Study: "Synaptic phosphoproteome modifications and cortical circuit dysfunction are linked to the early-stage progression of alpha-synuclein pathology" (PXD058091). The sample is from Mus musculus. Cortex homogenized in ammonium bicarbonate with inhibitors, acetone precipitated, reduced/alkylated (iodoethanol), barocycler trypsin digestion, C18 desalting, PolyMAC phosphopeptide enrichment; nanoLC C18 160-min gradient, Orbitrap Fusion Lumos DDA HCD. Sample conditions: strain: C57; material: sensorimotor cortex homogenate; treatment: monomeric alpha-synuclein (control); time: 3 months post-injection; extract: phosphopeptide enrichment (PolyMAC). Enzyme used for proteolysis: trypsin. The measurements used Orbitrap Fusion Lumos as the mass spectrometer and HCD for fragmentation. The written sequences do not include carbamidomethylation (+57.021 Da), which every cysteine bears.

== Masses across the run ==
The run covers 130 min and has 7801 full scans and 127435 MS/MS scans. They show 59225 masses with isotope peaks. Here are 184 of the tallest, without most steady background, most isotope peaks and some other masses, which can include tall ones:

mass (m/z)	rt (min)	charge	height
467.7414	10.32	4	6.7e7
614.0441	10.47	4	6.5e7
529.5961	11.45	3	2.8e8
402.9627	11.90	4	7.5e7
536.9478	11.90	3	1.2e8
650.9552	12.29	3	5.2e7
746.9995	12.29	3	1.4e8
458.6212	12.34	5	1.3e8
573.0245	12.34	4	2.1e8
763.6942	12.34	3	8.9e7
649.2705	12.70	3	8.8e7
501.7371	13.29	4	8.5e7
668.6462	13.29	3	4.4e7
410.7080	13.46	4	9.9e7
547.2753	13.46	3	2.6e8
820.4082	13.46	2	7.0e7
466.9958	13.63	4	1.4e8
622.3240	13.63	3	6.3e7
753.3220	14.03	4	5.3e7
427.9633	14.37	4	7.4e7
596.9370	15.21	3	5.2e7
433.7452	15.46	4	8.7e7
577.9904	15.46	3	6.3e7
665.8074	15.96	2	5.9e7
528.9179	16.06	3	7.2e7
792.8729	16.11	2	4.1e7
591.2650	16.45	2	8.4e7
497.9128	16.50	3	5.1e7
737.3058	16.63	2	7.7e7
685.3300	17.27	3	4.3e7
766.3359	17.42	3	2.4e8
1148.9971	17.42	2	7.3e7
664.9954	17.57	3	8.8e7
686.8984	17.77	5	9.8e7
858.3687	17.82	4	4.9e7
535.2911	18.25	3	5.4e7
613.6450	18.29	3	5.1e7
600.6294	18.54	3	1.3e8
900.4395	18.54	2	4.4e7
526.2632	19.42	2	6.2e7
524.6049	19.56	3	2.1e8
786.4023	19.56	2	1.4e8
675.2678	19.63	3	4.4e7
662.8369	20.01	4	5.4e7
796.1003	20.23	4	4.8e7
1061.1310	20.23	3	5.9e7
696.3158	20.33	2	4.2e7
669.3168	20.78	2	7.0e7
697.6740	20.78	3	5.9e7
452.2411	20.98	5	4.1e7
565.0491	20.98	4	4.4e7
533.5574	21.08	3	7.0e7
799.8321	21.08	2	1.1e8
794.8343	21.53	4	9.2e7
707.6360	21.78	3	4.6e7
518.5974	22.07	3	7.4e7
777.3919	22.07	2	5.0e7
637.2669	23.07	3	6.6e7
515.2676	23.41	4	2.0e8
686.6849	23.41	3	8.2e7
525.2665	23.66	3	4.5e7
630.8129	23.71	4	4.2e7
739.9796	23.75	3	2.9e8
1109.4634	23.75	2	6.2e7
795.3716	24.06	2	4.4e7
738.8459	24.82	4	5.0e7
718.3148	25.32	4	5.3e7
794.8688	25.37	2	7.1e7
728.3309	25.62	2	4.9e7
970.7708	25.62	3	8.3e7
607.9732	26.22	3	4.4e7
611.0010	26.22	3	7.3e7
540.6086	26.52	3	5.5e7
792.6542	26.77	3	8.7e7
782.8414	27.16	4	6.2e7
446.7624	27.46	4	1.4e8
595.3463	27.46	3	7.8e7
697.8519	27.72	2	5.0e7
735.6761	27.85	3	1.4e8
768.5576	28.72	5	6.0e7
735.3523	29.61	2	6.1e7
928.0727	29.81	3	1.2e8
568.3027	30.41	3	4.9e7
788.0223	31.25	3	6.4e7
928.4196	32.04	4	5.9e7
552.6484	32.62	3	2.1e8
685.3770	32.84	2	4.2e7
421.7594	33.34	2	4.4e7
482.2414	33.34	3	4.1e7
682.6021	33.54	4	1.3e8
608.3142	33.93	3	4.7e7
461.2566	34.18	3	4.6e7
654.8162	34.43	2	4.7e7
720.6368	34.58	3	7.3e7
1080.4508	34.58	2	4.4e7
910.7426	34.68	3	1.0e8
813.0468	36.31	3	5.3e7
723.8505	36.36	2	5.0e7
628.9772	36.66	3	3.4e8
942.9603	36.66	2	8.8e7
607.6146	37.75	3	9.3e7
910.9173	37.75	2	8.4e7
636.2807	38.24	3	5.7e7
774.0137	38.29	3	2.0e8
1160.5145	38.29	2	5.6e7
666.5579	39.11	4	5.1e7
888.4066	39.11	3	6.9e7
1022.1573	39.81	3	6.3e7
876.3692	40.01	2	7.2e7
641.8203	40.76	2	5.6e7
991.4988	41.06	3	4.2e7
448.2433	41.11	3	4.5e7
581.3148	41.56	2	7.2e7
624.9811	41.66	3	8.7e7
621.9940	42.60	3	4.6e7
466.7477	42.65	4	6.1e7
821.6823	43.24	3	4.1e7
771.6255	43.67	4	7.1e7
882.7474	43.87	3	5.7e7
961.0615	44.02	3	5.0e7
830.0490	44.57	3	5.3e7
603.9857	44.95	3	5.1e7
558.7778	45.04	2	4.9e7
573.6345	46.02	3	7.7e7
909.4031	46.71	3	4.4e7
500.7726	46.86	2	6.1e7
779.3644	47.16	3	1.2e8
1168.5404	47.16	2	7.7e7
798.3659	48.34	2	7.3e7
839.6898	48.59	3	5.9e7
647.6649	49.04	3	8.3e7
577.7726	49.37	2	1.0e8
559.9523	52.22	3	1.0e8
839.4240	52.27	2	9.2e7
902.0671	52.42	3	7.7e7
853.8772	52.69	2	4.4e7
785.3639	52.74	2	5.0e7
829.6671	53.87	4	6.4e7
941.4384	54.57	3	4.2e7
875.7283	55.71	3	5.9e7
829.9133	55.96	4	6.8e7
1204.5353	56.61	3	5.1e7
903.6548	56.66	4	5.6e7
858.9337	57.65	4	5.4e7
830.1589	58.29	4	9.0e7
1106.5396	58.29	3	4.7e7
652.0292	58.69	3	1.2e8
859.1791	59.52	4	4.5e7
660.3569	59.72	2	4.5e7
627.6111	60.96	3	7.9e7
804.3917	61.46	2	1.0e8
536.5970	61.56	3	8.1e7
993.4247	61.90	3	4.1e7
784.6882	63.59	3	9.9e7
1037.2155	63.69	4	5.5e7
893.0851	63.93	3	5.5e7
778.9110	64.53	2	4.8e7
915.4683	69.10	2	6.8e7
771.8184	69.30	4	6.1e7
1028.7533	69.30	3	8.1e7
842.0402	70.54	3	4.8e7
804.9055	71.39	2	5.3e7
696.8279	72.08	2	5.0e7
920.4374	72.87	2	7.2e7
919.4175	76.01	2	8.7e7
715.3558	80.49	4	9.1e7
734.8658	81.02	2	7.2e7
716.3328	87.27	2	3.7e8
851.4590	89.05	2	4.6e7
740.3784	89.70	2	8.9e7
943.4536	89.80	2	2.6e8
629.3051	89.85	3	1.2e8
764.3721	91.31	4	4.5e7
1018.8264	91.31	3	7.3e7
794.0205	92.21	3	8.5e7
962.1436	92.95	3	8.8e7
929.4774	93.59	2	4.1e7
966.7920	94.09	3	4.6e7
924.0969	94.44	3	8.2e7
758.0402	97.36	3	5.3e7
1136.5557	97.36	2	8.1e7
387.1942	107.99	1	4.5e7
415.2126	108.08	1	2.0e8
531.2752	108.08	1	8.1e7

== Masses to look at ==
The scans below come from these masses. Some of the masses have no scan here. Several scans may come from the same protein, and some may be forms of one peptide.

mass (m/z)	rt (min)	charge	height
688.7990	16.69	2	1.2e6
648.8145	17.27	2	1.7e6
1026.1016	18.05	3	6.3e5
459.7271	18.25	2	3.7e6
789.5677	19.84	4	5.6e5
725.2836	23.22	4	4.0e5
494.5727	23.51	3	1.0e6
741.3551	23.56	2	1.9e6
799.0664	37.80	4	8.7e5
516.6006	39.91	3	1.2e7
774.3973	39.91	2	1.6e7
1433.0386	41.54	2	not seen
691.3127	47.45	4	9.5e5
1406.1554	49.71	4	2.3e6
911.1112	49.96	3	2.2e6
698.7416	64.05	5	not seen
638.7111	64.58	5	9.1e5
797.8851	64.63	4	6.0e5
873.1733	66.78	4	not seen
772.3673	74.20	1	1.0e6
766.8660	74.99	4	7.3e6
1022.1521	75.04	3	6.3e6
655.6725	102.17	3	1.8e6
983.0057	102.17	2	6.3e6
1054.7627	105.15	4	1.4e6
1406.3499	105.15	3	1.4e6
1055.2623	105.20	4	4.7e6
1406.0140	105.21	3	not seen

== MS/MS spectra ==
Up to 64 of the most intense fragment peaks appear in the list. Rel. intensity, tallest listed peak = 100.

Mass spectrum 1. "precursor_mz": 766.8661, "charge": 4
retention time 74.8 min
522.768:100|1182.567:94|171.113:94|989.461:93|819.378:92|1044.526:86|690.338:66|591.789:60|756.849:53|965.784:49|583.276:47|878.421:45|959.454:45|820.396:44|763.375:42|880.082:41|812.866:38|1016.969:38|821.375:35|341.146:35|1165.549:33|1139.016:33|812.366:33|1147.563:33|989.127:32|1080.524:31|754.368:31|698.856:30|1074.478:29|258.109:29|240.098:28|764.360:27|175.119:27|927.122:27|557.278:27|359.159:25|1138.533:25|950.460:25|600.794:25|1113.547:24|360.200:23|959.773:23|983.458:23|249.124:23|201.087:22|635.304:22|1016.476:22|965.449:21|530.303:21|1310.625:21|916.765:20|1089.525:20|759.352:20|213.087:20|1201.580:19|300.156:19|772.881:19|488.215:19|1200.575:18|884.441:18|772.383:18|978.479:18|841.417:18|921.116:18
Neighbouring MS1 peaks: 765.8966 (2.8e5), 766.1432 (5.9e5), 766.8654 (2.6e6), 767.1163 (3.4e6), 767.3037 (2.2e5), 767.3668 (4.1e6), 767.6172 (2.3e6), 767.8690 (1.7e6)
Assigned peaks: y1 = 175.119, y3 = 360.200, y5 = 530.303, y6 = 690.338, y7 = 819.378, y9 = 1044.526, y9 2+ = 522.768, y13 2+ = 756.849, y14 2+ = 821.375, y16 2+ = 959.454, y17 2+ = 1016.969, y18 2+ = 1074.478, y19 2+ = 1138.533, y19 3+ = 759.352, y24 3+ = 965.449, y25 3+ = 989.127, b2 = 171.113, b3 = 300.156, b10 = 1147.563, b11 = 1310.625, y10-H3PO4 = 1113.547, y10-H3PO4 2+ = 557.278, y11-H3PO4 = 1200.575, y11-H3PO4 2+ = 600.794, y14-H2O 2+ = 812.366, y14-NH3 2+ = 812.866, y19-H3PO4 2+ = 1089.525, b7-NH3 = 772.383, AE internal = 201.087, EQ-H2O internal = 240.098, TF internal = 249.124, EQ internal = 258.109, EQT-H2O internal = 341.146, EQT internal = 359.159, y24 3+ iso1 = 965.784, y25 3+ iso1 = 989.461, y11-H3PO4 iso1 = 1201.580
First choice: VAEQTFIKDDYLETLSS(+79.97)PKECGLGQR
Estimated probability: 0.98

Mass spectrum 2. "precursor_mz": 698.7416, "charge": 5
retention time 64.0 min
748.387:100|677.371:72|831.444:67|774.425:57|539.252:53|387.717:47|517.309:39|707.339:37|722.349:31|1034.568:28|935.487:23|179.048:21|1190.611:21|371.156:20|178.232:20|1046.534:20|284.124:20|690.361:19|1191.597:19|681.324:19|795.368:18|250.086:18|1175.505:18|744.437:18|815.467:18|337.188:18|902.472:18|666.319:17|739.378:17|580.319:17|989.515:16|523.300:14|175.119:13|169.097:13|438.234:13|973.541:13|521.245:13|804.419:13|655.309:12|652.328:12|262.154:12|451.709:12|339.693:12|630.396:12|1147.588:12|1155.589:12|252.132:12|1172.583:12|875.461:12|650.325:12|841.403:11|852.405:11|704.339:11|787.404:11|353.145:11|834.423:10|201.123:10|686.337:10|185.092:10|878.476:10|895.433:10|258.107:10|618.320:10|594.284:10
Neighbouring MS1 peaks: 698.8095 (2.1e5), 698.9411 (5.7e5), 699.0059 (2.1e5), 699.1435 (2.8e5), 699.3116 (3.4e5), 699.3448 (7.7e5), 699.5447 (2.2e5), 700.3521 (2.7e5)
Assigned peaks: y1 = 175.119, y5 = 523.300, y5 2+ = 262.154, y6 = 580.319, y7 = 677.371, y8 = 774.425, y8 2+ = 387.717, y9 = 831.444, y10 = 902.472, y11 = 989.515, y12 = 1046.534, y13 = 1147.588, y17 2+ = 748.387, b2 = 258.107, b11 = 1175.505, y17-H2O 2+ = 739.378, b4-H2O = 438.234, b8-H3PO4 = 804.419, b9-H3PO4 = 875.461, b12-H3PO4 = 1190.611, PA internal = 169.097, SP internal = 185.092, PPG internal = 252.132, PAD internal = 284.124, PPAA internal = 337.188, PADS internal = 371.156
First choice: EQVVT(+79.97)PPAASDIPADSPAPAPPGPTGSAGPPGPPGPR
Estimated probability: 0.55
Also possible: EQVVTPPAASDIPADS(+79.97)PAPAPPGPTGSAGPPGPPGPR, probability 0.25; EQVVTPPAAS(+79.97)DIPADSPAPAPPGPTGSAGPPGPPGPR, probability 0.10

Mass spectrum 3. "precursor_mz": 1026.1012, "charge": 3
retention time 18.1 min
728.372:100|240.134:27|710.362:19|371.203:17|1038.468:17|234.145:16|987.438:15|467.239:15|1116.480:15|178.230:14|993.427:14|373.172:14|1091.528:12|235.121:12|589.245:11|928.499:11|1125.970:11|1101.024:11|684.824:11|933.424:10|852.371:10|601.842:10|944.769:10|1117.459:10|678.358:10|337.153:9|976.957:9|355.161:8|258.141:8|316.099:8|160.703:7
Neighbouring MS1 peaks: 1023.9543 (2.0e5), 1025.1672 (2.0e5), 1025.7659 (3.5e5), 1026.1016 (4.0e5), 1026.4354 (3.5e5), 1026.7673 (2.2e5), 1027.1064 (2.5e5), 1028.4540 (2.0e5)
Assigned peaks: y2 = 234.145, y3 = 371.203, y6 = 728.372, y9 = 1091.528, b2 = 258.141, b3 = 373.172, b5 = 589.245, y6-H2O = 710.362, b2-H2O = 240.134, b3-H2O = 355.161, PH internal = 235.121
First choice: EKDTDSTGSPDRDGMQPS(+79.97)PHEPPYHSK at M+1
Estimated probability: 0.55
Also possible: EKDTDSTGS(+79.97)PDRDGMQPSPHEPPYHSK at M+1, probability 0.15; EKDTDS(+79.97)TGSPDRDGMQPSPHEPPYHSK at M+1, probability 0.10

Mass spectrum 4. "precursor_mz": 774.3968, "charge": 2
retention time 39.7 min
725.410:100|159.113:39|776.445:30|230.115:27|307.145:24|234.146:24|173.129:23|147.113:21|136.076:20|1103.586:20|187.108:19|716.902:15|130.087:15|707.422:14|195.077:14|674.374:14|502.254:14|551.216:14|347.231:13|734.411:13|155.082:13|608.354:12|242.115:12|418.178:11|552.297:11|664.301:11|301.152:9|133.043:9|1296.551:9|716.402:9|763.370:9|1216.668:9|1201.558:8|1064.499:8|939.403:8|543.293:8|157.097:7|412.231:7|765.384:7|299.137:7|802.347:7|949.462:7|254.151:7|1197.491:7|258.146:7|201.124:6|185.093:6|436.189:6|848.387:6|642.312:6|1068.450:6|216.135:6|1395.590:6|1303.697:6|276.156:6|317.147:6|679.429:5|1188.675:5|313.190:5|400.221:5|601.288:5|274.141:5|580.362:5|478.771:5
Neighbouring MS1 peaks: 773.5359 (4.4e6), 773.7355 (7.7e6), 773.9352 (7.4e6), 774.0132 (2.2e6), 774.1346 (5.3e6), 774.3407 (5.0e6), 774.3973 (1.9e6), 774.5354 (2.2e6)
Assigned peaks: y1 = 147.113, y2 = 234.146, y3 = 347.231, y6 = 674.374, b4 = 412.231, b6 = 608.354, b7 = 707.422, b11 = 1201.558, b11 2+ = 601.288, y1-NH3 = 130.087, y2-H2O = 216.135, b8-H3PO4 = 776.445, b11-H3PO4 = 1103.586, b11-H3PO4 2+ = 552.297, b12-H3PO4 = 1216.668, b13-H3PO4 = 1303.697, a6 = 580.362, a7 = 679.429, prec-H3PO4 2+ = 725.410, PS-CO internal = 157.097, LS-CO internal = 173.129, PS internal = 185.093, LS internal = 201.124
First choice: RAPSPVVS(+79.97)PTELSK
Estimated probability: 0.99

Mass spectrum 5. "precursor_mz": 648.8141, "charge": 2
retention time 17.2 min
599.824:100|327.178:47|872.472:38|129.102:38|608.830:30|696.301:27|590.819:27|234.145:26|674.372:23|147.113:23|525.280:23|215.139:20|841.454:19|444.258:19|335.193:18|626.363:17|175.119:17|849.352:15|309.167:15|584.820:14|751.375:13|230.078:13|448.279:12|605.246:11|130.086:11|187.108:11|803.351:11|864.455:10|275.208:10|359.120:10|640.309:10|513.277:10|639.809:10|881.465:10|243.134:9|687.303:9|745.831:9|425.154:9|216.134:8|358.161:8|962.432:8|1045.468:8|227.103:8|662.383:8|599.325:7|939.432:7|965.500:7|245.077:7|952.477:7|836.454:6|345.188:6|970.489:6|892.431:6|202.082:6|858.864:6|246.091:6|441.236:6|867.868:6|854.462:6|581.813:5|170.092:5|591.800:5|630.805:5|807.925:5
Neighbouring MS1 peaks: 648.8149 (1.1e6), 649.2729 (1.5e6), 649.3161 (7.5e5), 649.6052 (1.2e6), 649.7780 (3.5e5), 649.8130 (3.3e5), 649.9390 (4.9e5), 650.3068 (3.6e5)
Assigned peaks: y1 = 147.113, y2 = 234.145, y3 = 335.193, y4 = 448.279, y6 = 674.372, y8 = 872.472, b3 = 425.154, b7 = 849.352, b8 = 962.432, y1-H2O = 129.102, y1-NH3 = 130.086, y2-H2O = 216.134, y8-H2O = 854.462, b3-H3PO4 = 327.178, b5-H3PO4 = 525.280, b5-H2O = 605.246, b7-H3PO4 = 751.375, b8-H3PO4 = 864.455, b9-H3PO4 = 965.500, b9-H2O = 1045.468, prec-H3PO4 2+ = 599.824, prec-H2O 2+ = 639.809, LT internal = 215.139, PE internal = 227.103, EL internal = 243.134, TPEL internal = 441.236, prec-H2O 2+ iso1 = 640.309
First choice: RST(+79.97)PTPELTSK
Estimated probability: 0.65
Also possible: RS(+79.97)TPTPELTSK, probability 0.30

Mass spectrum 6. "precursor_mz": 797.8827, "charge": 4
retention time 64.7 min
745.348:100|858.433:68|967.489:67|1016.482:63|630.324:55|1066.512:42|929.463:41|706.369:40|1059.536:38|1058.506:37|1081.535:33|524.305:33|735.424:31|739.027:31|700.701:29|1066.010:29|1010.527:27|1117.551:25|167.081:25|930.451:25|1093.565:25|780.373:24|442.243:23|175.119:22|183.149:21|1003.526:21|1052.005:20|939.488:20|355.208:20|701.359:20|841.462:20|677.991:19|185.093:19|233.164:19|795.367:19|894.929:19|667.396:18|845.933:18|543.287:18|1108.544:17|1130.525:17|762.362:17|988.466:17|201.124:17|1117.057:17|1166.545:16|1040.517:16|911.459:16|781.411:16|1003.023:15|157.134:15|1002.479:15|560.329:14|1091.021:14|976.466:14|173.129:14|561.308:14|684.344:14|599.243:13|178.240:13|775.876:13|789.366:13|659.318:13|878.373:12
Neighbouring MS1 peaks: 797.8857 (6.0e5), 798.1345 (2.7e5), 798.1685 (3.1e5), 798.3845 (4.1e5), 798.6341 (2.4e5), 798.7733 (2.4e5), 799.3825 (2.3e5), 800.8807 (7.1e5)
Assigned peaks: y3 = 355.208, y4 = 442.243, y5 = 543.287, y6 = 630.324, y7 = 745.348, y8 = 858.433, y9 = 929.463, y10 = 1058.506, b14 2+ = 894.929, b15 2+ = 930.451, b17 2+ = 1016.482, b17 3+ = 677.991, b18 2+ = 1066.010, b19 2+ = 1130.525, y2-NH3 = 201.124, y9-H2O = 911.459, y10-H2O = 1040.517, y19-H2O 2+ = 988.466, b13-H3PO4 2+ = 781.411, b14-H3PO4 2+ = 845.933, b17-H3PO4 2+ = 967.489, b19-H3PO4 2+ = 1081.535, b20-H3PO4 2+ = 1117.057, a2 = 233.164, b18 2+ iso1 = 1066.512, b20-H3PO4 2+ iso1 = 1117.551
First choice: FLVHRYS(+79.97)VLQQHAEADGVEALDSTSHAK
Estimated probability: 0.90

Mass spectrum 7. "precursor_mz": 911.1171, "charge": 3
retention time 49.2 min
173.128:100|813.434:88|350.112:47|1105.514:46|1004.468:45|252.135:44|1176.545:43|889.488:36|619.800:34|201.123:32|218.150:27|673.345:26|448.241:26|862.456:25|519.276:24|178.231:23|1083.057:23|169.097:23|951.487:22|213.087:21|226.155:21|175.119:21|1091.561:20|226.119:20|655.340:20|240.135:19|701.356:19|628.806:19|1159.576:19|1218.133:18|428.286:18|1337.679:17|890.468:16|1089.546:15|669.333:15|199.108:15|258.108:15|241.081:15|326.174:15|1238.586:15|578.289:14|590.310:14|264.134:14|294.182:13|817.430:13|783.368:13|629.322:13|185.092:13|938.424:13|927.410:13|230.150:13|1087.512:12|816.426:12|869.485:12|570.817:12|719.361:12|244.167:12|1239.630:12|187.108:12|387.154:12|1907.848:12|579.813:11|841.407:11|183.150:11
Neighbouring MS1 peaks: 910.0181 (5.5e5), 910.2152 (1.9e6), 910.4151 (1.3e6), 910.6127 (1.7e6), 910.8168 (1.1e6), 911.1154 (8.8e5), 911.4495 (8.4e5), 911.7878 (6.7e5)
Assigned peaks: y2 = 218.150, y4 = 448.241, y5 = 519.276, y6 = 590.310, y10 = 1004.468, y11 = 1105.514, y12 = 1176.545, y22 2+ = 1091.561, b2 = 201.123, y7-NH3 = 701.356, y11-H2O = 1087.512, y22-NH3 2+ = 1083.057, b13-H2O 2+ = 669.333, a2 = 173.128, PAT(+79.97) internal = 350.112
First choice: TVPAT(+79.97)PPRTGSPLTVATGNDQAATEAK
Estimated probability: 0.75
Also possible: TVPATPPRTGS(+79.97)PLTVATGNDQAATEAK, probability 0.10; T(+79.97)VPATPPRTGSPLTVATGNDQAATEAK, probability 0.05

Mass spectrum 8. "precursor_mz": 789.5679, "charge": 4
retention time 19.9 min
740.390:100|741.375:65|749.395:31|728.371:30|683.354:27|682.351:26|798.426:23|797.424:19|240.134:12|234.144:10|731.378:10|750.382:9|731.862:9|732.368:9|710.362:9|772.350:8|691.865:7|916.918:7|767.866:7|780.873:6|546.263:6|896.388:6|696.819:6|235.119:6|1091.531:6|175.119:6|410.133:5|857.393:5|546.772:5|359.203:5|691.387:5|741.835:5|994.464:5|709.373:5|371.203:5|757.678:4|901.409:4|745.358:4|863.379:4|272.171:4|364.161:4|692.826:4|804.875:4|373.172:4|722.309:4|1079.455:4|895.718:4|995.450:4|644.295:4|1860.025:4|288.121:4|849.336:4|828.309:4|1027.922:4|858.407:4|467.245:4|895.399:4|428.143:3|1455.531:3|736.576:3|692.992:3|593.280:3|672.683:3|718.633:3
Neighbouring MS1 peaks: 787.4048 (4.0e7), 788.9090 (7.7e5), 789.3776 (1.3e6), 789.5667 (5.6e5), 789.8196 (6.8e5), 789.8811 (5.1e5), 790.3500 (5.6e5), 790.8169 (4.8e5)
Assigned peaks: y2 = 234.144, y3 = 371.203, y6 = 728.371, y8 = 994.464, y9 = 1091.531, y9 2+ = 546.263, b3 = 373.172, y6-H2O = 710.362, b2-H2O = 240.134, b14-H3PO4 2+ = 722.309, b15-NH3 2+ = 828.309
First choice: EKDTDSTGS(+79.97)PDRDGMQPS(+79.97)PHEPPYHSK
Estimated probability: 0.40
Also possible: EKDTDS(+79.97)TGSPDRDGMQPS(+79.97)PHEPPYHSK, probability 0.15; EKDT(+79.97)DSTGSPDRDGMQPS(+79.97)PHEPPYHSK, probability 0.10; EKDTDST(+79.97)GSPDRDGMQPS(+79.97)PHEPPYHSK, probability 0.05

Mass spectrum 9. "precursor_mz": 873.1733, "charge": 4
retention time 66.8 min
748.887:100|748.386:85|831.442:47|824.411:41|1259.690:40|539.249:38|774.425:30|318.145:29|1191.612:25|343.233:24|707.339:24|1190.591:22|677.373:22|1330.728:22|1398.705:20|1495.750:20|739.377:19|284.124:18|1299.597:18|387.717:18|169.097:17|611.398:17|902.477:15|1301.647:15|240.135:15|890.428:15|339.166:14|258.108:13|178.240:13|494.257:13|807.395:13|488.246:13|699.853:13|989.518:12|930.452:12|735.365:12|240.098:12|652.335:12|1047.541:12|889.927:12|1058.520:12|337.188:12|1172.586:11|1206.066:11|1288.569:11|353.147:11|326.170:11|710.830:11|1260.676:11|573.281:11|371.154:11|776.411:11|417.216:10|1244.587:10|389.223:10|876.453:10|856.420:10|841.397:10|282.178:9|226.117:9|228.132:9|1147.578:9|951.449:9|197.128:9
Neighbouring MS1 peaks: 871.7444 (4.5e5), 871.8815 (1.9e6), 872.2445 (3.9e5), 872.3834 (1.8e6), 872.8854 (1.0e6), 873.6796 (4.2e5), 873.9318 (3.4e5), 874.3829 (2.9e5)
Assigned peaks: y7 = 677.373, y8 = 774.425, y8 2+ = 387.717, y9 = 831.442, y10 = 902.477, y11 = 989.518, y13 = 1147.578, y15 = 1301.647, y16 = 1398.705, y16 2+ = 699.853, y17 = 1495.750, y17 2+ = 748.386, b2 = 258.108, b12 = 1288.569, y17-H2O 2+ = 739.377, b2-H2O = 240.098, b3-H2O = 339.166, b12-H3PO4 = 1190.591, AGP internal = 226.117, PAA internal = 240.135, IPA internal = 282.178, PAD internal = 284.124, DIP internal = 326.170, PADS internal = 371.154, y17 2+ iso1 = 748.887
First choice: EQVVT(+79.97)PPAASDIPADSPAPAPPGPTGSAGPPGPPGPR
Estimated probability: 0.75
Also possible: EQVVTPPAAS(+79.97)DIPADSPAPAPPGPTGSAGPPGPPGPR, probability 0.10

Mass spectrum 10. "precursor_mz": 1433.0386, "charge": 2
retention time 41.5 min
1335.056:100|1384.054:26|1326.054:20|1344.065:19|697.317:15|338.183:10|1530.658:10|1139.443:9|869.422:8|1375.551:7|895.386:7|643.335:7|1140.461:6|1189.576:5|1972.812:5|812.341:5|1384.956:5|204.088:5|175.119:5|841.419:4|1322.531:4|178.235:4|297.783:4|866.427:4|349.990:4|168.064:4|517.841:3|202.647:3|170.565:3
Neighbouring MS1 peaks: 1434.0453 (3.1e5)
Assigned peaks: y1 = 175.119, y2 = 338.183, y5 = 697.317, y6 = 812.341, b7 = 643.335, y7-H3PO4 = 895.386, y9-H3PO4 = 1139.443, b15-H3PO4 = 1530.658, prec-H3PO4 2+ = 1384.054
First choice: GLMAGGRPEGQYS(+79.97)EDEDT(+79.97)DTEEYR
Estimated probability: 0.80
Also possible: GLMAGGRPEGQY(+79.97)SEDEDT(+79.97)DTEEYR, probability 0.05

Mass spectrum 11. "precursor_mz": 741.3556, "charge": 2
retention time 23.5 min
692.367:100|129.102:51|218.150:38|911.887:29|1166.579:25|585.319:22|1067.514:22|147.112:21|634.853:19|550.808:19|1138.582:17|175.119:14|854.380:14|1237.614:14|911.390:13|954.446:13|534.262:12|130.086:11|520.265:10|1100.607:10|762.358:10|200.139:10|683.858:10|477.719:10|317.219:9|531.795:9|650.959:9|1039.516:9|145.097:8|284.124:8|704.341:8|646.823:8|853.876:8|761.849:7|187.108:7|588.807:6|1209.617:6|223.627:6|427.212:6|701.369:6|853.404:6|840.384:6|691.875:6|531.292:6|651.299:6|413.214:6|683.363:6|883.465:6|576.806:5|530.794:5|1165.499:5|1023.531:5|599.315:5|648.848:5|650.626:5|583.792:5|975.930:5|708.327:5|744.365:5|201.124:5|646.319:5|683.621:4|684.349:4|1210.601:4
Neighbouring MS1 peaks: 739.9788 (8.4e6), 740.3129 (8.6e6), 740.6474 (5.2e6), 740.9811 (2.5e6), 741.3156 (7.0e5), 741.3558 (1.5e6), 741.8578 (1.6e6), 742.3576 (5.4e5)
Assigned peaks: y1 = 147.112, y2 = 218.150, y3 = 317.219, y10 = 1100.607, y10 2+ = 550.808, b10 = 1165.499, y1-H2O = 129.102, y1-NH3 = 130.086, y2-H2O = 200.139, y2-NH3 = 201.124, y11-H3PO4 2+ = 585.319, y12-H3PO4 2+ = 634.853, b3-H3PO4 = 284.124, b8-H3PO4 = 840.384, b9-H3PO4 2+ = 477.719, b10-H3PO4 = 1067.514, b10-H3PO4 2+ = 534.262, b11-H3PO4 = 1166.579, b11-H3PO4 2+ = 583.792, b12-H3PO4 = 1237.614, a2 = 187.108, prec-H3PO4 2+ = 692.367
First choice: DVS(+79.97)PTSRDNLVAK
Estimated probability: 0.99

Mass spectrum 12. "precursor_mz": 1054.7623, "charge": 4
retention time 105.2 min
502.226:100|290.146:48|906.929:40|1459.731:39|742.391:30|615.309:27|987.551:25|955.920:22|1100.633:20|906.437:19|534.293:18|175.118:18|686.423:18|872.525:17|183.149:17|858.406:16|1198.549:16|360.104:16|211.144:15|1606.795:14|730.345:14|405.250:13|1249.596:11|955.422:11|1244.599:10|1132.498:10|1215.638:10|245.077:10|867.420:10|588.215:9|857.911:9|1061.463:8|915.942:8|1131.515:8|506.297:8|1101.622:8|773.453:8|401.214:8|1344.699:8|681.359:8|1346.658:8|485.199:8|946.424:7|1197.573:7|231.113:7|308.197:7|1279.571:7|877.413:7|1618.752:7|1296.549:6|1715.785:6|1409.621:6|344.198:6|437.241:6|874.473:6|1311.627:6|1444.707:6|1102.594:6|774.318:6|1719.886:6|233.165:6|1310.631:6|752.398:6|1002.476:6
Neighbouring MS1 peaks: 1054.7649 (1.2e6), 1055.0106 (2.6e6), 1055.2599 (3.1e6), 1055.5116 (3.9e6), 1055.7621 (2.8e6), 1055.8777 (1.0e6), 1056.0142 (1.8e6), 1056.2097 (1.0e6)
Assigned peaks: y1 = 175.118, y2 = 290.146, y4 = 502.226, y5 = 615.309, y7 = 877.413, y16 2+ = 955.422, b2 = 211.144, b3 = 308.197, b4 = 405.250, b7 = 686.423, b8 = 773.453, b9 = 872.525, b10 = 987.551, b11 = 1100.633, b13 = 1344.699, b14 = 1459.731, b15 = 1606.795, b16 = 1719.886, y4-NH3 = 485.199, y8-H3PO4 = 946.424, y10-H3PO4 = 1131.515, y15-H3PO4 2+ = 857.911, y16-H3PO4 2+ = 906.437, a2 = 183.149, DE internal = 245.077, DED internal = 360.104, EPLP internal = 437.241, PPPLE internal = 534.293, PPPLEF internal = 681.359, y15-H3PO4 2+ iso1 = 858.406, y16 2+ iso1 = 955.920
First choice: IPPPPLASVDLDEDFLFTEPLPPPLEFANS(+79.97)FDIPDDR
Estimated probability: 0.99
Likely interfering peptide: AVEYLTLSSVASTDVLATVLEEMPPFPER, charge 3, m/z 1055.54; its peaks: y3 = 401.214, y6 = 742.391, y8 = 1002.476, y10 = 1244.599, y12 = 1444.707

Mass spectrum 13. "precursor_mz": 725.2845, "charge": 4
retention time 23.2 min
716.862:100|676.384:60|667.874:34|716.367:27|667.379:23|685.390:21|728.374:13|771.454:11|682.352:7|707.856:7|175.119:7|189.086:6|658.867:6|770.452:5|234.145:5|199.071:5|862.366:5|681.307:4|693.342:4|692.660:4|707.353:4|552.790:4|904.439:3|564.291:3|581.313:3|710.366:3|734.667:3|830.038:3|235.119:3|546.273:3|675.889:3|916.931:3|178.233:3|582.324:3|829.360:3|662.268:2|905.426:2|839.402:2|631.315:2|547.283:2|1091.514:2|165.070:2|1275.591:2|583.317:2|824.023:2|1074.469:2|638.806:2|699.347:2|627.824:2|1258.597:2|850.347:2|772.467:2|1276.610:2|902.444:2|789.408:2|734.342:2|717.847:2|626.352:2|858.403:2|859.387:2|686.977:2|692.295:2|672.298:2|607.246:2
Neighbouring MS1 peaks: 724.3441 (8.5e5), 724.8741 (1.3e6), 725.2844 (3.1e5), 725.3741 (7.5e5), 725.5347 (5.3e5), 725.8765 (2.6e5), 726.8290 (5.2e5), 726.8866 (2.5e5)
Assigned peaks: y2 = 234.145, y5 = 631.315, y6 = 728.374, y9 = 1091.514, y9 2+ = 546.273, y11 = 1275.591, y6-H2O = 710.366, y7-H2O = 839.402, y11-NH3 = 1258.597, y12-H2O 2+ = 693.342, b2-H3PO4 = 199.071
First choice: DT(+79.97)DSTGS(+79.97)PDRDGMQPSPHEPPYHSK
Estimated probability: 0.30
Also possible: DT(+79.97)DSTGSPDRDGMQPS(+79.97)PHEPPYHSK, probability 0.15; DTDSTGS(+79.97)PDRDGMQPS(+79.97)PHEPPYHSK, probability 0.15; DTDS(+79.97)TGS(+79.97)PDRDGMQPSPHEPPYHSK, probability 0.10

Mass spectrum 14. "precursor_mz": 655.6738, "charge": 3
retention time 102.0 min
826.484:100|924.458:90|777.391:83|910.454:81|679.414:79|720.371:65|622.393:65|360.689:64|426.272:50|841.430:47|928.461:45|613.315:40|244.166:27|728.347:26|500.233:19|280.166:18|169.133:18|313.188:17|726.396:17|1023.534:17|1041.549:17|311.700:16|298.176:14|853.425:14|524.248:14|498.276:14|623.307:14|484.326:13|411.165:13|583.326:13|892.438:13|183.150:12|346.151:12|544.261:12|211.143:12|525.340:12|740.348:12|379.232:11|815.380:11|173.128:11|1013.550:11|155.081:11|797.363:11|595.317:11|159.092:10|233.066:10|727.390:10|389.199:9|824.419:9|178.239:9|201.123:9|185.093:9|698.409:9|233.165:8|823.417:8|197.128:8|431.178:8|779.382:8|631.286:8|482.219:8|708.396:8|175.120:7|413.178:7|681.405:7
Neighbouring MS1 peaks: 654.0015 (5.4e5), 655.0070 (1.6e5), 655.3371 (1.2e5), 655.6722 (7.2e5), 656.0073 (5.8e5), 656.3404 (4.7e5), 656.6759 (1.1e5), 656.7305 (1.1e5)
Assigned peaks: y2 = 244.166, y3 = 411.165, y4 = 524.248, y6 = 720.371, y6 2+ = 360.689, y7 = 777.391, y7 2+ = 389.199, y8 = 924.458, b2 = 211.143, b3 = 298.176, b6 = 613.315, b7 = 726.396, b8 = 841.430, b9 = 928.461, b10 = 1041.549, y3-H3PO4 = 313.188, y4-H3PO4 = 426.272, y5-H3PO4 = 525.340, y6-H3PO4 = 622.393, y6-H3PO4 2+ = 311.700, y7-H3PO4 = 679.414, y8-H3PO4 = 826.484, b3-H2O = 280.166, b7-H2O = 708.396, b8-H2O = 823.417, b9-H2O = 910.454, b10-H2O = 1023.534, a2 = 183.150, a7 = 698.409, a10 = 1013.550, GP internal = 155.081, PV-CO internal = 169.133, SI-CO internal = 173.128, PS internal = 185.093, PV internal = 197.128, SI internal = 201.123, SDLD internal = 431.178, PSISD internal = 500.233
First choice: LPSISDLDSIFGPVLS(+79.97)PK
Estimated probability: 0.99

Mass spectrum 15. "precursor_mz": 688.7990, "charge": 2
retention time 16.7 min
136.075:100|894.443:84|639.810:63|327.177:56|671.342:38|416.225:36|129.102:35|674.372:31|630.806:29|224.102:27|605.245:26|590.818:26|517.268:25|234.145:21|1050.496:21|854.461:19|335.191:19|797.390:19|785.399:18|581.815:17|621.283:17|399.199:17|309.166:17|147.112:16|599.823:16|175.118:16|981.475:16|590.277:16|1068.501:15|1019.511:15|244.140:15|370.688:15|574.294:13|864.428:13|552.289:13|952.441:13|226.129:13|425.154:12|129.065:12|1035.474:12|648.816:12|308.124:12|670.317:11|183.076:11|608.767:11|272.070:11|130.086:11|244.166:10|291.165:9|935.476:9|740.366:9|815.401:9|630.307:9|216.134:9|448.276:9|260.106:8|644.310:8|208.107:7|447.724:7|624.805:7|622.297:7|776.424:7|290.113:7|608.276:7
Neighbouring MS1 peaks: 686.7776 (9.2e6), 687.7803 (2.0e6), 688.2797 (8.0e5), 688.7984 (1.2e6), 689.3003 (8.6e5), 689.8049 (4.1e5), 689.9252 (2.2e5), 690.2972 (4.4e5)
Assigned peaks: y1 = 147.112, y2 = 234.145, y3 = 335.191, y4 = 448.276, y6 = 674.372, y8 = 952.441, b2 = 244.140, b3 = 425.154, y1-H2O = 129.102, y1-NH3 = 130.086, y2-H2O = 216.134, y8-H3PO4 = 854.461, y9-H3PO4 = 1035.474, b2-H2O = 226.129, b3-H3PO4 = 327.177, b5-H3PO4 = 605.245, prec-H3PO4 2+ = 639.810
First choice: RST(+79.97)PT(+79.97)PELTSK
Estimated probability: 0.80
Also possible: RS(+79.97)TPT(+79.97)PELTSK, probability 0.20

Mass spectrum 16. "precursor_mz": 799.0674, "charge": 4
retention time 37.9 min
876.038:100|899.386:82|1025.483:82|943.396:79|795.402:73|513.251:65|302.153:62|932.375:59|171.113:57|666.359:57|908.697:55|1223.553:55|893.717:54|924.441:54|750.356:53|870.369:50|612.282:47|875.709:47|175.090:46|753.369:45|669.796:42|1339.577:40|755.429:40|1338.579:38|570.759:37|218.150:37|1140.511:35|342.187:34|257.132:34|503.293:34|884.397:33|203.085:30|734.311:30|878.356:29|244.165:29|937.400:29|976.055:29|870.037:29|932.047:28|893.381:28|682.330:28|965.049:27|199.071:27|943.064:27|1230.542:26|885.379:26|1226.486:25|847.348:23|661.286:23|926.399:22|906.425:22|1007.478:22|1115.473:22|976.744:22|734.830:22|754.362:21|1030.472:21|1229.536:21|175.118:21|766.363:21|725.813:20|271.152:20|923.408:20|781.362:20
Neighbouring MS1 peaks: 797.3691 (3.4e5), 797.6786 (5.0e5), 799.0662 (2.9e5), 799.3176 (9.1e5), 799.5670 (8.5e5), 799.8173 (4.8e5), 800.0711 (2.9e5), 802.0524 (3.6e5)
Assigned peaks: y2 = 218.150, y4 = 503.293, y5 = 666.359, y6 = 795.402, y7 = 924.441, y8 = 1025.483, y8 2+ = 513.251, y9 = 1140.511, y9 2+ = 570.759, b2 = 171.113, b3 = 302.153, y7-H2O = 906.425, y8-H2O = 1007.478, y10-H3PO4 = 1223.553, y10-H3PO4 2+ = 612.282, y11-H3PO4 = 1338.579, y11-H3PO4 2+ = 669.796, y12-H3PO4 2+ = 734.311, GGR internal = 271.152, AGGR internal = 342.187, y11-H3PO4 iso1 = 1339.577
First choice: GLMAGGRPEGQYS(+79.97)EDEDT(+79.97)DTEEYREAK
Estimated probability: 0.75
Also possible: GLMAGGRPEGQY(+79.97)SEDEDT(+79.97)DTEEYREAK, probability 0.15

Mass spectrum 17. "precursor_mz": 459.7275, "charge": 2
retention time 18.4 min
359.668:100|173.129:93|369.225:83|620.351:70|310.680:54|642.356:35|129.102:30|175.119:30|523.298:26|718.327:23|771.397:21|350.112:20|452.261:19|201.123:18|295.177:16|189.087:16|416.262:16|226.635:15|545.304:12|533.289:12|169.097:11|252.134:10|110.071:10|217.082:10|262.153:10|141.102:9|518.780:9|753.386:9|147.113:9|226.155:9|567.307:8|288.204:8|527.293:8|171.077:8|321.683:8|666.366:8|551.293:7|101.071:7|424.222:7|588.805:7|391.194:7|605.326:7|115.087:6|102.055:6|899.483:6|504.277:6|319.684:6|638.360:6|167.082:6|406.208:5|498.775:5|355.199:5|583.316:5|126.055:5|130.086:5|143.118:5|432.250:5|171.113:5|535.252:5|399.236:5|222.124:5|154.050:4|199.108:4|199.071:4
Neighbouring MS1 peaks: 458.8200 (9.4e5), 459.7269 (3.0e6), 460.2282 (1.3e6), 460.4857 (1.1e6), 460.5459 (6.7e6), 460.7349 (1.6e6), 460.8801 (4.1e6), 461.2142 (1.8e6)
Assigned peaks: y1 = 175.119, y3 = 369.225, y6 = 718.327, y6 2+ = 359.668, b2 = 201.123, y4-H3PO4 = 452.261, y4-H3PO4 2+ = 226.635, y5-H3PO4 = 523.298, y5-H3PO4 2+ = 262.153, y6-H3PO4 = 620.351, y6-H3PO4 2+ = 310.680, a2 = 173.129, PA-CO internal = 141.102, PA internal = 169.097, PAT(+79.97) internal = 350.112
First choice: TVPAT(+79.97)PPR
Estimated probability: 0.99

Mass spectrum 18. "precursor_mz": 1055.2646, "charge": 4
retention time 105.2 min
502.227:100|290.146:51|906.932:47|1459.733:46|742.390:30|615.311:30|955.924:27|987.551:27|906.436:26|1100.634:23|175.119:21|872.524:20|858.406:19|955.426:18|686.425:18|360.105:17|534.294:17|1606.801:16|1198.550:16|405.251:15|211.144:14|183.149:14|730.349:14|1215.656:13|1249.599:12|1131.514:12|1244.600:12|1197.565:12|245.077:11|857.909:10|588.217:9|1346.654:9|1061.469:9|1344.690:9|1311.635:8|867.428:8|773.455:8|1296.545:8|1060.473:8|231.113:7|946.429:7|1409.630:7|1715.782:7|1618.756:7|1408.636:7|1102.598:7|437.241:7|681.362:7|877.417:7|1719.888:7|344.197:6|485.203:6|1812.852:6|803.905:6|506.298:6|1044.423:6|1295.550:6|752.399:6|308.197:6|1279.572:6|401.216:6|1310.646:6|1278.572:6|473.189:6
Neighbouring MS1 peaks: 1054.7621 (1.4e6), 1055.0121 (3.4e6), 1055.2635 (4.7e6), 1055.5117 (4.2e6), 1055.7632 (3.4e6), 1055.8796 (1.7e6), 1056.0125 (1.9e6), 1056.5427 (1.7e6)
Assigned peaks: y1 = 175.119, y2 = 290.146, y4 = 502.227, y5 = 615.311, y16 2+ = 955.426, b2 = 211.144, b3 = 308.197, b4 = 405.251, b7 = 686.425, b8 = 773.455, b9 = 872.524, b10 = 987.551, b11 = 1100.634, b12 = 1215.656, b14 = 1459.733, b15 = 1606.801, b16 = 1719.888, y4-NH3 = 485.203, y8-H3PO4 = 946.429, y10-H3PO4 = 1131.514, y11-H3PO4 = 1278.572, y15-H3PO4 2+ = 857.909, y16-H3PO4 2+ = 906.436, a2 = 183.149, DE internal = 245.077, DED internal = 360.105, EPLP internal = 437.241, DLDE internal = 473.189, PPPLE internal = 534.294, PPPLEF internal = 681.362, y15-H3PO4 2+ iso1 = 858.406, y16-H3PO4 2+ iso1 = 906.932, y16 2+ iso1 = 955.924, y11-H3PO4 iso1 = 1279.572
First choice: IPPPPLASVDLDEDFLFTEPLPPPLEFANS(+79.97)FDIPDDR at M+2
Estimated probability: 0.85
Also possible: IPPPPLASVDLDEDFLFTEPLPPPLEFAN(+0.98)S(+79.97)FDIPDDR at M+1, probability 0.10

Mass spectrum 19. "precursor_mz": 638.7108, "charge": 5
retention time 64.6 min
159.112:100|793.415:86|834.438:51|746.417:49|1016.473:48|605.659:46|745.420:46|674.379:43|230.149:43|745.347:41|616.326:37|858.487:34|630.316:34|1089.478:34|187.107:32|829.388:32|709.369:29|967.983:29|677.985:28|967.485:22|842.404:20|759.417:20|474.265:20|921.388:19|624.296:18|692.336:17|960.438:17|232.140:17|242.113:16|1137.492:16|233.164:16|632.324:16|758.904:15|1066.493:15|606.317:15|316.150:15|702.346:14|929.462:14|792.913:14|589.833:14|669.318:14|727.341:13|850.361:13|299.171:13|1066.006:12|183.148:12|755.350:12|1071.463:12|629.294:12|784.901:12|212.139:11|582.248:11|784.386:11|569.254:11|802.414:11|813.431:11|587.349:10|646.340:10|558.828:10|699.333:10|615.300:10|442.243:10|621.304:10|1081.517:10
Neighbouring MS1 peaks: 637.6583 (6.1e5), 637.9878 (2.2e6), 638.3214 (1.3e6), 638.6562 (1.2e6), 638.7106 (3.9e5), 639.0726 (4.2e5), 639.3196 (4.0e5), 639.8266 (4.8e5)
Assigned peaks: y4 = 442.243, y6 = 630.316, y7 = 745.347, y9 = 929.462, b17 2+ = 1016.473, b17 3+ = 677.985, b18 2+ = 1066.006, y7-H2O = 727.341, b17-H3PO4 2+ = 967.485, a2 = 233.164, b17-H3PO4 2+ iso1 = 967.983
First choice: FLVHRYS(+79.97)VLQQHAEADGVEALDSTSHAK at M+1
Estimated probability: 0.30
Also possible: FLVHRY(+79.97)SVLQQHAEADGVEALDSTSHAK at M+1, probability 0.25

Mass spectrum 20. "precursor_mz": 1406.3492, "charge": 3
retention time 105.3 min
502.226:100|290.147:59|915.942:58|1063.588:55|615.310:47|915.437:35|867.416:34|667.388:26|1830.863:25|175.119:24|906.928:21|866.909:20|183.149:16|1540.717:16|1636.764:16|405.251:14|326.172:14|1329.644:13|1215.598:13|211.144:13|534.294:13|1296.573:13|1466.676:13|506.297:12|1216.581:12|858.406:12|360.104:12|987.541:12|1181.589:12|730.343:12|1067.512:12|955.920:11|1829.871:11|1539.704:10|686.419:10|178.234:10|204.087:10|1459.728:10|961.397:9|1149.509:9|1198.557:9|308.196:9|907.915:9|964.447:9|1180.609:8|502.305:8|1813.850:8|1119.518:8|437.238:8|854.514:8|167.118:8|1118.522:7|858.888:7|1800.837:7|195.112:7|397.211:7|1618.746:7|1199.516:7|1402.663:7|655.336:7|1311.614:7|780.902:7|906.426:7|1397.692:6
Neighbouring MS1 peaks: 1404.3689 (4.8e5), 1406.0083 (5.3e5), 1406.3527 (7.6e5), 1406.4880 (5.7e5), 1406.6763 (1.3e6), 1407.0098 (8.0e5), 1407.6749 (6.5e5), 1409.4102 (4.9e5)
Assigned peaks: y1 = 175.119, y2 = 290.147, y4 = 502.226, y5 = 615.310, y6 = 730.343, y8 = 964.447, y10 = 1149.509, y11 = 1296.573, y15 2+ = 866.909, y16 = 1829.871, y16 2+ = 915.437, b2 = 211.144, b3 = 308.196, b4 = 405.251, b5 = 502.305, b7 = 686.419, b10 = 1067.512, b11 = 1180.609, b14 = 1539.704, y14-NH3 = 1618.746, y15-NH3 2+ = 858.406, y16-H2O 2+ = 906.426, y16-NH3 2+ = 906.928, b9-H3PO4 = 854.514, a2 = 183.149, PP-CO internal = 167.118, PP internal = 195.112, DIP internal = 326.172, DED internal = 360.104, EPLP internal = 437.238, PPPLE internal = 534.294, y15 2+ iso1 = 867.416, y16 2+ iso1 = 915.942, b14 iso1 = 1540.717, y16 iso1 = 1830.863
First choice: IPPPPLAS(+79.97)VDLDEDFLFTEPLPPPLEFANSFDIPDDR at M+1
Estimated probability: 0.55
Also possible: IPPPPLASVDLDEDFLFT(+79.97)EPLPPPLEFANSFDIPDDR at M+1, probability 0.45

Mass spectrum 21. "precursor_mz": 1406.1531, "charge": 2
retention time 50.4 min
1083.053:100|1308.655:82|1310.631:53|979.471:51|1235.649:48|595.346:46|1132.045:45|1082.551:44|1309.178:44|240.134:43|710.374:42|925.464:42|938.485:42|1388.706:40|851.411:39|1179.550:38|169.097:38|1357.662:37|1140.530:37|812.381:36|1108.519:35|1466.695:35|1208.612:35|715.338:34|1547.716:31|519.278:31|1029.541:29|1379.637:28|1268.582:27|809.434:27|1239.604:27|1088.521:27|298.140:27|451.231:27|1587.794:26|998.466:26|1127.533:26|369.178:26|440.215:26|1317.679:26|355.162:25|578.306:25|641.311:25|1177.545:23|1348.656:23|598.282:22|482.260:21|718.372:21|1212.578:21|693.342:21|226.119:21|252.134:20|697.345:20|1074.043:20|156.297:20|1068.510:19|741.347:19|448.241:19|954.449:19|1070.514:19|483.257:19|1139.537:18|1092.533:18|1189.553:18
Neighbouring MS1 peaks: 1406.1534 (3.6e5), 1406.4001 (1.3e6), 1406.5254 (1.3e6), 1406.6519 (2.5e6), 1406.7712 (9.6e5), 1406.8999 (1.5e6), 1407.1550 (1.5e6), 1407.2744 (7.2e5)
Assigned peaks: y4 = 448.241, y5 = 519.278, y7 = 718.372, y22-H3PO4 2+ = 1082.551, b11-H3PO4 = 1127.533, b20-H3PO4 2+ = 998.466, y22-H3PO4 2+ iso1 = 1083.053
First choice: T(+79.97)VPATPPRTGS(+79.97)PLTVATGNDQAATEAK
Estimated probability: 0.45

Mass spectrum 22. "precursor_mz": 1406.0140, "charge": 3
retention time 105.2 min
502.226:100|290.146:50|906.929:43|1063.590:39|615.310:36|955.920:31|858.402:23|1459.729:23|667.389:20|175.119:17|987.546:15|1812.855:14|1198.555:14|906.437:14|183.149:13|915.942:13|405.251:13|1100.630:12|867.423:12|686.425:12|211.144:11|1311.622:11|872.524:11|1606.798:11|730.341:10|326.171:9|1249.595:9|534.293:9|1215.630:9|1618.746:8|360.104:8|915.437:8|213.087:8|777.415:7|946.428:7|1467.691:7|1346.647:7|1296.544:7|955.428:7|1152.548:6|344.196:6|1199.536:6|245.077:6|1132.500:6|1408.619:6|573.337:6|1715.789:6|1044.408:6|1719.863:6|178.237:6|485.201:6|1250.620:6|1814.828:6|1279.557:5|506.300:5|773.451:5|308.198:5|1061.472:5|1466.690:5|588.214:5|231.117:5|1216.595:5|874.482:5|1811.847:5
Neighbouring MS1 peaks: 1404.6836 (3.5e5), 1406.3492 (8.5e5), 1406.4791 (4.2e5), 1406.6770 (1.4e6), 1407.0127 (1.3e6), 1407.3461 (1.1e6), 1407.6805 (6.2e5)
The same neutral mass as scan 12, in a different charge state and at about the same time. Shared peaks include that scan's b14, b15, b16, y1, y2, y4, y5 and y16 2+.
Assigned peaks: y1 = 175.119, y2 = 290.146, y4 = 502.226, y5 = 615.310, y6 = 730.341, y8 = 1044.408, y16 2+ = 955.428, b2 = 211.144, b3 = 308.198, b4 = 405.251, b7 = 686.425, b8 = 773.451, b9 = 872.524, b10 = 987.546, b11 = 1100.630, b14 = 1459.729, b15 = 1606.798, b16 = 1719.863, y4-NH3 = 485.201, y8-H3PO4 = 946.428, y16-H3PO4 = 1811.847, y16-H3PO4 2+ = 906.437, a2 = 183.149, PD internal = 213.087, DE internal = 245.077, DIP internal = 326.171, DED internal = 360.104, PPPLE internal = 534.293, PPPPLA internal = 573.337
First choice: IPPPPLASVDLDEDFLFTEPLPPPLEFANS(+79.97)FDIPDDR
Estimated probability: 0.99

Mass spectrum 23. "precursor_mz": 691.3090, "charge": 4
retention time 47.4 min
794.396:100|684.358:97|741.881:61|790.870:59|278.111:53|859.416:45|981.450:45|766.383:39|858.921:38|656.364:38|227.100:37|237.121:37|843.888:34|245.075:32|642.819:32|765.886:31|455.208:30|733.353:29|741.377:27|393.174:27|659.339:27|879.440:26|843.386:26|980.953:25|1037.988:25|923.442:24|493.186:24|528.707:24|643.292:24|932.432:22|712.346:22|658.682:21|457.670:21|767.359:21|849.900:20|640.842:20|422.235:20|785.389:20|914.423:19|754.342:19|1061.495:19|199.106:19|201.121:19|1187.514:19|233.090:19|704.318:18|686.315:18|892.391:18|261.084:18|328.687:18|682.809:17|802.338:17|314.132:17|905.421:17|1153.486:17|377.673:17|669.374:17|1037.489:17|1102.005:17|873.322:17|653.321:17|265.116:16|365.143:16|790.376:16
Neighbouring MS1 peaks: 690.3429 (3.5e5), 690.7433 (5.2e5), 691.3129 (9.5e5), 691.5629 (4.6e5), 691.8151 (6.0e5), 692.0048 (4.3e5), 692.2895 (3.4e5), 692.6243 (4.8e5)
Assigned peaks: y7 = 754.342, y7 2+ = 377.673, y13 2+ = 733.353, y15 2+ = 843.386, b2 = 278.111, b3 = 365.143, b6 = 704.318, y7-H3PO4 = 656.364, y7-H3PO4 2+ = 328.687, y12-H3PO4 2+ = 640.842, y13-H3PO4 2+ = 684.358, y14-H3PO4 2+ = 765.886, y15-H3PO4 2+ = 794.396, y16-H3PO4 2+ = 858.921, y17-H3PO4 2+ = 923.442, y18-H3PO4 2+ = 980.953, y19-H3PO4 2+ = 1037.489, y20-H3PO4 2+ = 1102.005, b2-NH3 = 261.084, b6-H2O = 686.315, SPE internal = 314.132, PELD internal = 455.208, y14-H3PO4 2+ iso1 = 766.383, y15 2+ iso1 = 843.888, y16-H3PO4 2+ iso1 = 859.416, y18-H3PO4 2+ iso1 = 981.450, y19-H3PO4 2+ iso1 = 1037.988
First choice: YNSPELDEEGYSIRPEEPGS(+79.97)TKGK
Estimated probability: 0.55
Also possible: YNSPELDEEGYSIRPEEPGST(+79.97)KGK, probability 0.35

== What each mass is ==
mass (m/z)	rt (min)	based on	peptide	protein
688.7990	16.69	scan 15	RST(+79.97)PT(+79.97)PELTSK (site uncertain)	Sgip1
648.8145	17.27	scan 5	RST(+79.97)PTPELTSK (site uncertain)	Sgip1
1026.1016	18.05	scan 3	EKDTDSTGSPDRDGMQPS(+79.97)PHEPPYHSK at M+1 (uncertain)	Sgip1, if the peptide is right
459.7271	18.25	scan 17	TVPAT(+79.97)PPR	Sgip1
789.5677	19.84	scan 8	EKDTDSTGS(+79.97)PDRDGMQPS(+79.97)PHEPPYHSK (only a guess)	Sgip1, if the peptide is right
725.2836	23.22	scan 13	DT(+79.97)DSTGS(+79.97)PDRDGMQPSPHEPPYHSK (only a guess)	Sgip1, if the peptide is right
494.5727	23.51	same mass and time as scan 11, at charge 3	DVS(+79.97)PTSRDNLVAK	Cttnbp2
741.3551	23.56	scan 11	DVS(+79.97)PTSRDNLVAK	Cttnbp2
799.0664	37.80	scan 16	GLMAGGRPEGQYS(+79.97)EDEDT(+79.97)DTEEYREAK (site uncertain)	Ric8a
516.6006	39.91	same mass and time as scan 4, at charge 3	RAPSPVVS(+79.97)PTELSK	Shank2
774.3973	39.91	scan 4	RAPSPVVS(+79.97)PTELSK	Shank2
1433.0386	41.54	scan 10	GLMAGGRPEGQYS(+79.97)EDEDT(+79.97)DTEEYR (site uncertain)	Ric8a
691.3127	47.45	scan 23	YNSPELDEEGYSIRPEEPGS(+79.97)TKGK (site uncertain)	Sgip1
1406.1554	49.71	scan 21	T(+79.97)VPATPPRTGS(+79.97)PLTVATGNDQAATEAK (only a guess)	Sgip1, if the peptide is right
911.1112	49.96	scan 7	TVPAT(+79.97)PPRTGSPLTVATGNDQAATEAK (site uncertain)	Sgip1
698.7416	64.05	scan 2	EQVVT(+79.97)PPAASDIPADSPAPAPPGPTGSAGPPGPPGPR (site uncertain)	Sgip1
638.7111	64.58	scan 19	FLVHRYS(+79.97)VLQQHAEADGVEALDSTSHAK at M+1 (only a guess)	Sort1, if the peptide is right
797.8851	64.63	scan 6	FLVHRYS(+79.97)VLQQHAEADGVEALDSTSHAK	Sort1
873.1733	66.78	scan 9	EQVVT(+79.97)PPAASDIPADSPAPAPPGPTGSAGPPGPPGPR (site uncertain)	Sgip1
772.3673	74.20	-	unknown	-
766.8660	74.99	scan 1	VAEQTFIKDDYLETLSS(+79.97)PKECGLGQR	Sgip1
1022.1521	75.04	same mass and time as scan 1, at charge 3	VAEQTFIKDDYLETLSS(+79.97)PKECGLGQR	Sgip1
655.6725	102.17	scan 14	LPSISDLDSIFGPVLS(+79.97)PK	Sgip1
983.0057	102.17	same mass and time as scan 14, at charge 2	LPSISDLDSIFGPVLS(+79.97)PK	Sgip1
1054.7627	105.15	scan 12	IPPPPLASVDLDEDFLFTEPLPPPLEFANS(+79.97)FDIPDDR	Shank2
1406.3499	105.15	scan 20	IPPPPLAS(+79.97)VDLDEDFLFTEPLPPPLEFANSFDIPDDR at M+1 (site uncertain)	Shank2
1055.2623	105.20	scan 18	IPPPPLASVDLDEDFLFTEPLPPPLEFANS(+79.97)FDIPDDR at M+2	Shank2
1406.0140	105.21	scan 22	IPPPPLASVDLDEDFLFTEPLPPPLEFANS(+79.97)FDIPDDR	Shank2

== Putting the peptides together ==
- Scans 1, 2, 5, 7, 9, 14, 15, 17 and 23: 7 peptides of SH3-containing GRB2-like protein 3-interacting protein 1 (Sgip1, Q8VD37). These scans cover residues 76-99, 178-188, 255-281, 285-302, 331-367 and 382-407 of its 806 residues. Scans 3, 8, 13 and 21 may belong here too.
- Scans 4, 12, 18, 20 and 22: 2 peptides of SH3 and multiple ankyrin repeat domains protein 2 (Shank2, Q80Z38). These scans cover residues 1016-1052 and 1331-1344 of its 1476 residues.
- Scans 10 and 16: 2 peptides of Chaperone Ric-8A (Ric8a, Q3TIR3). These scans cover residues 423-449 of its 530 residues.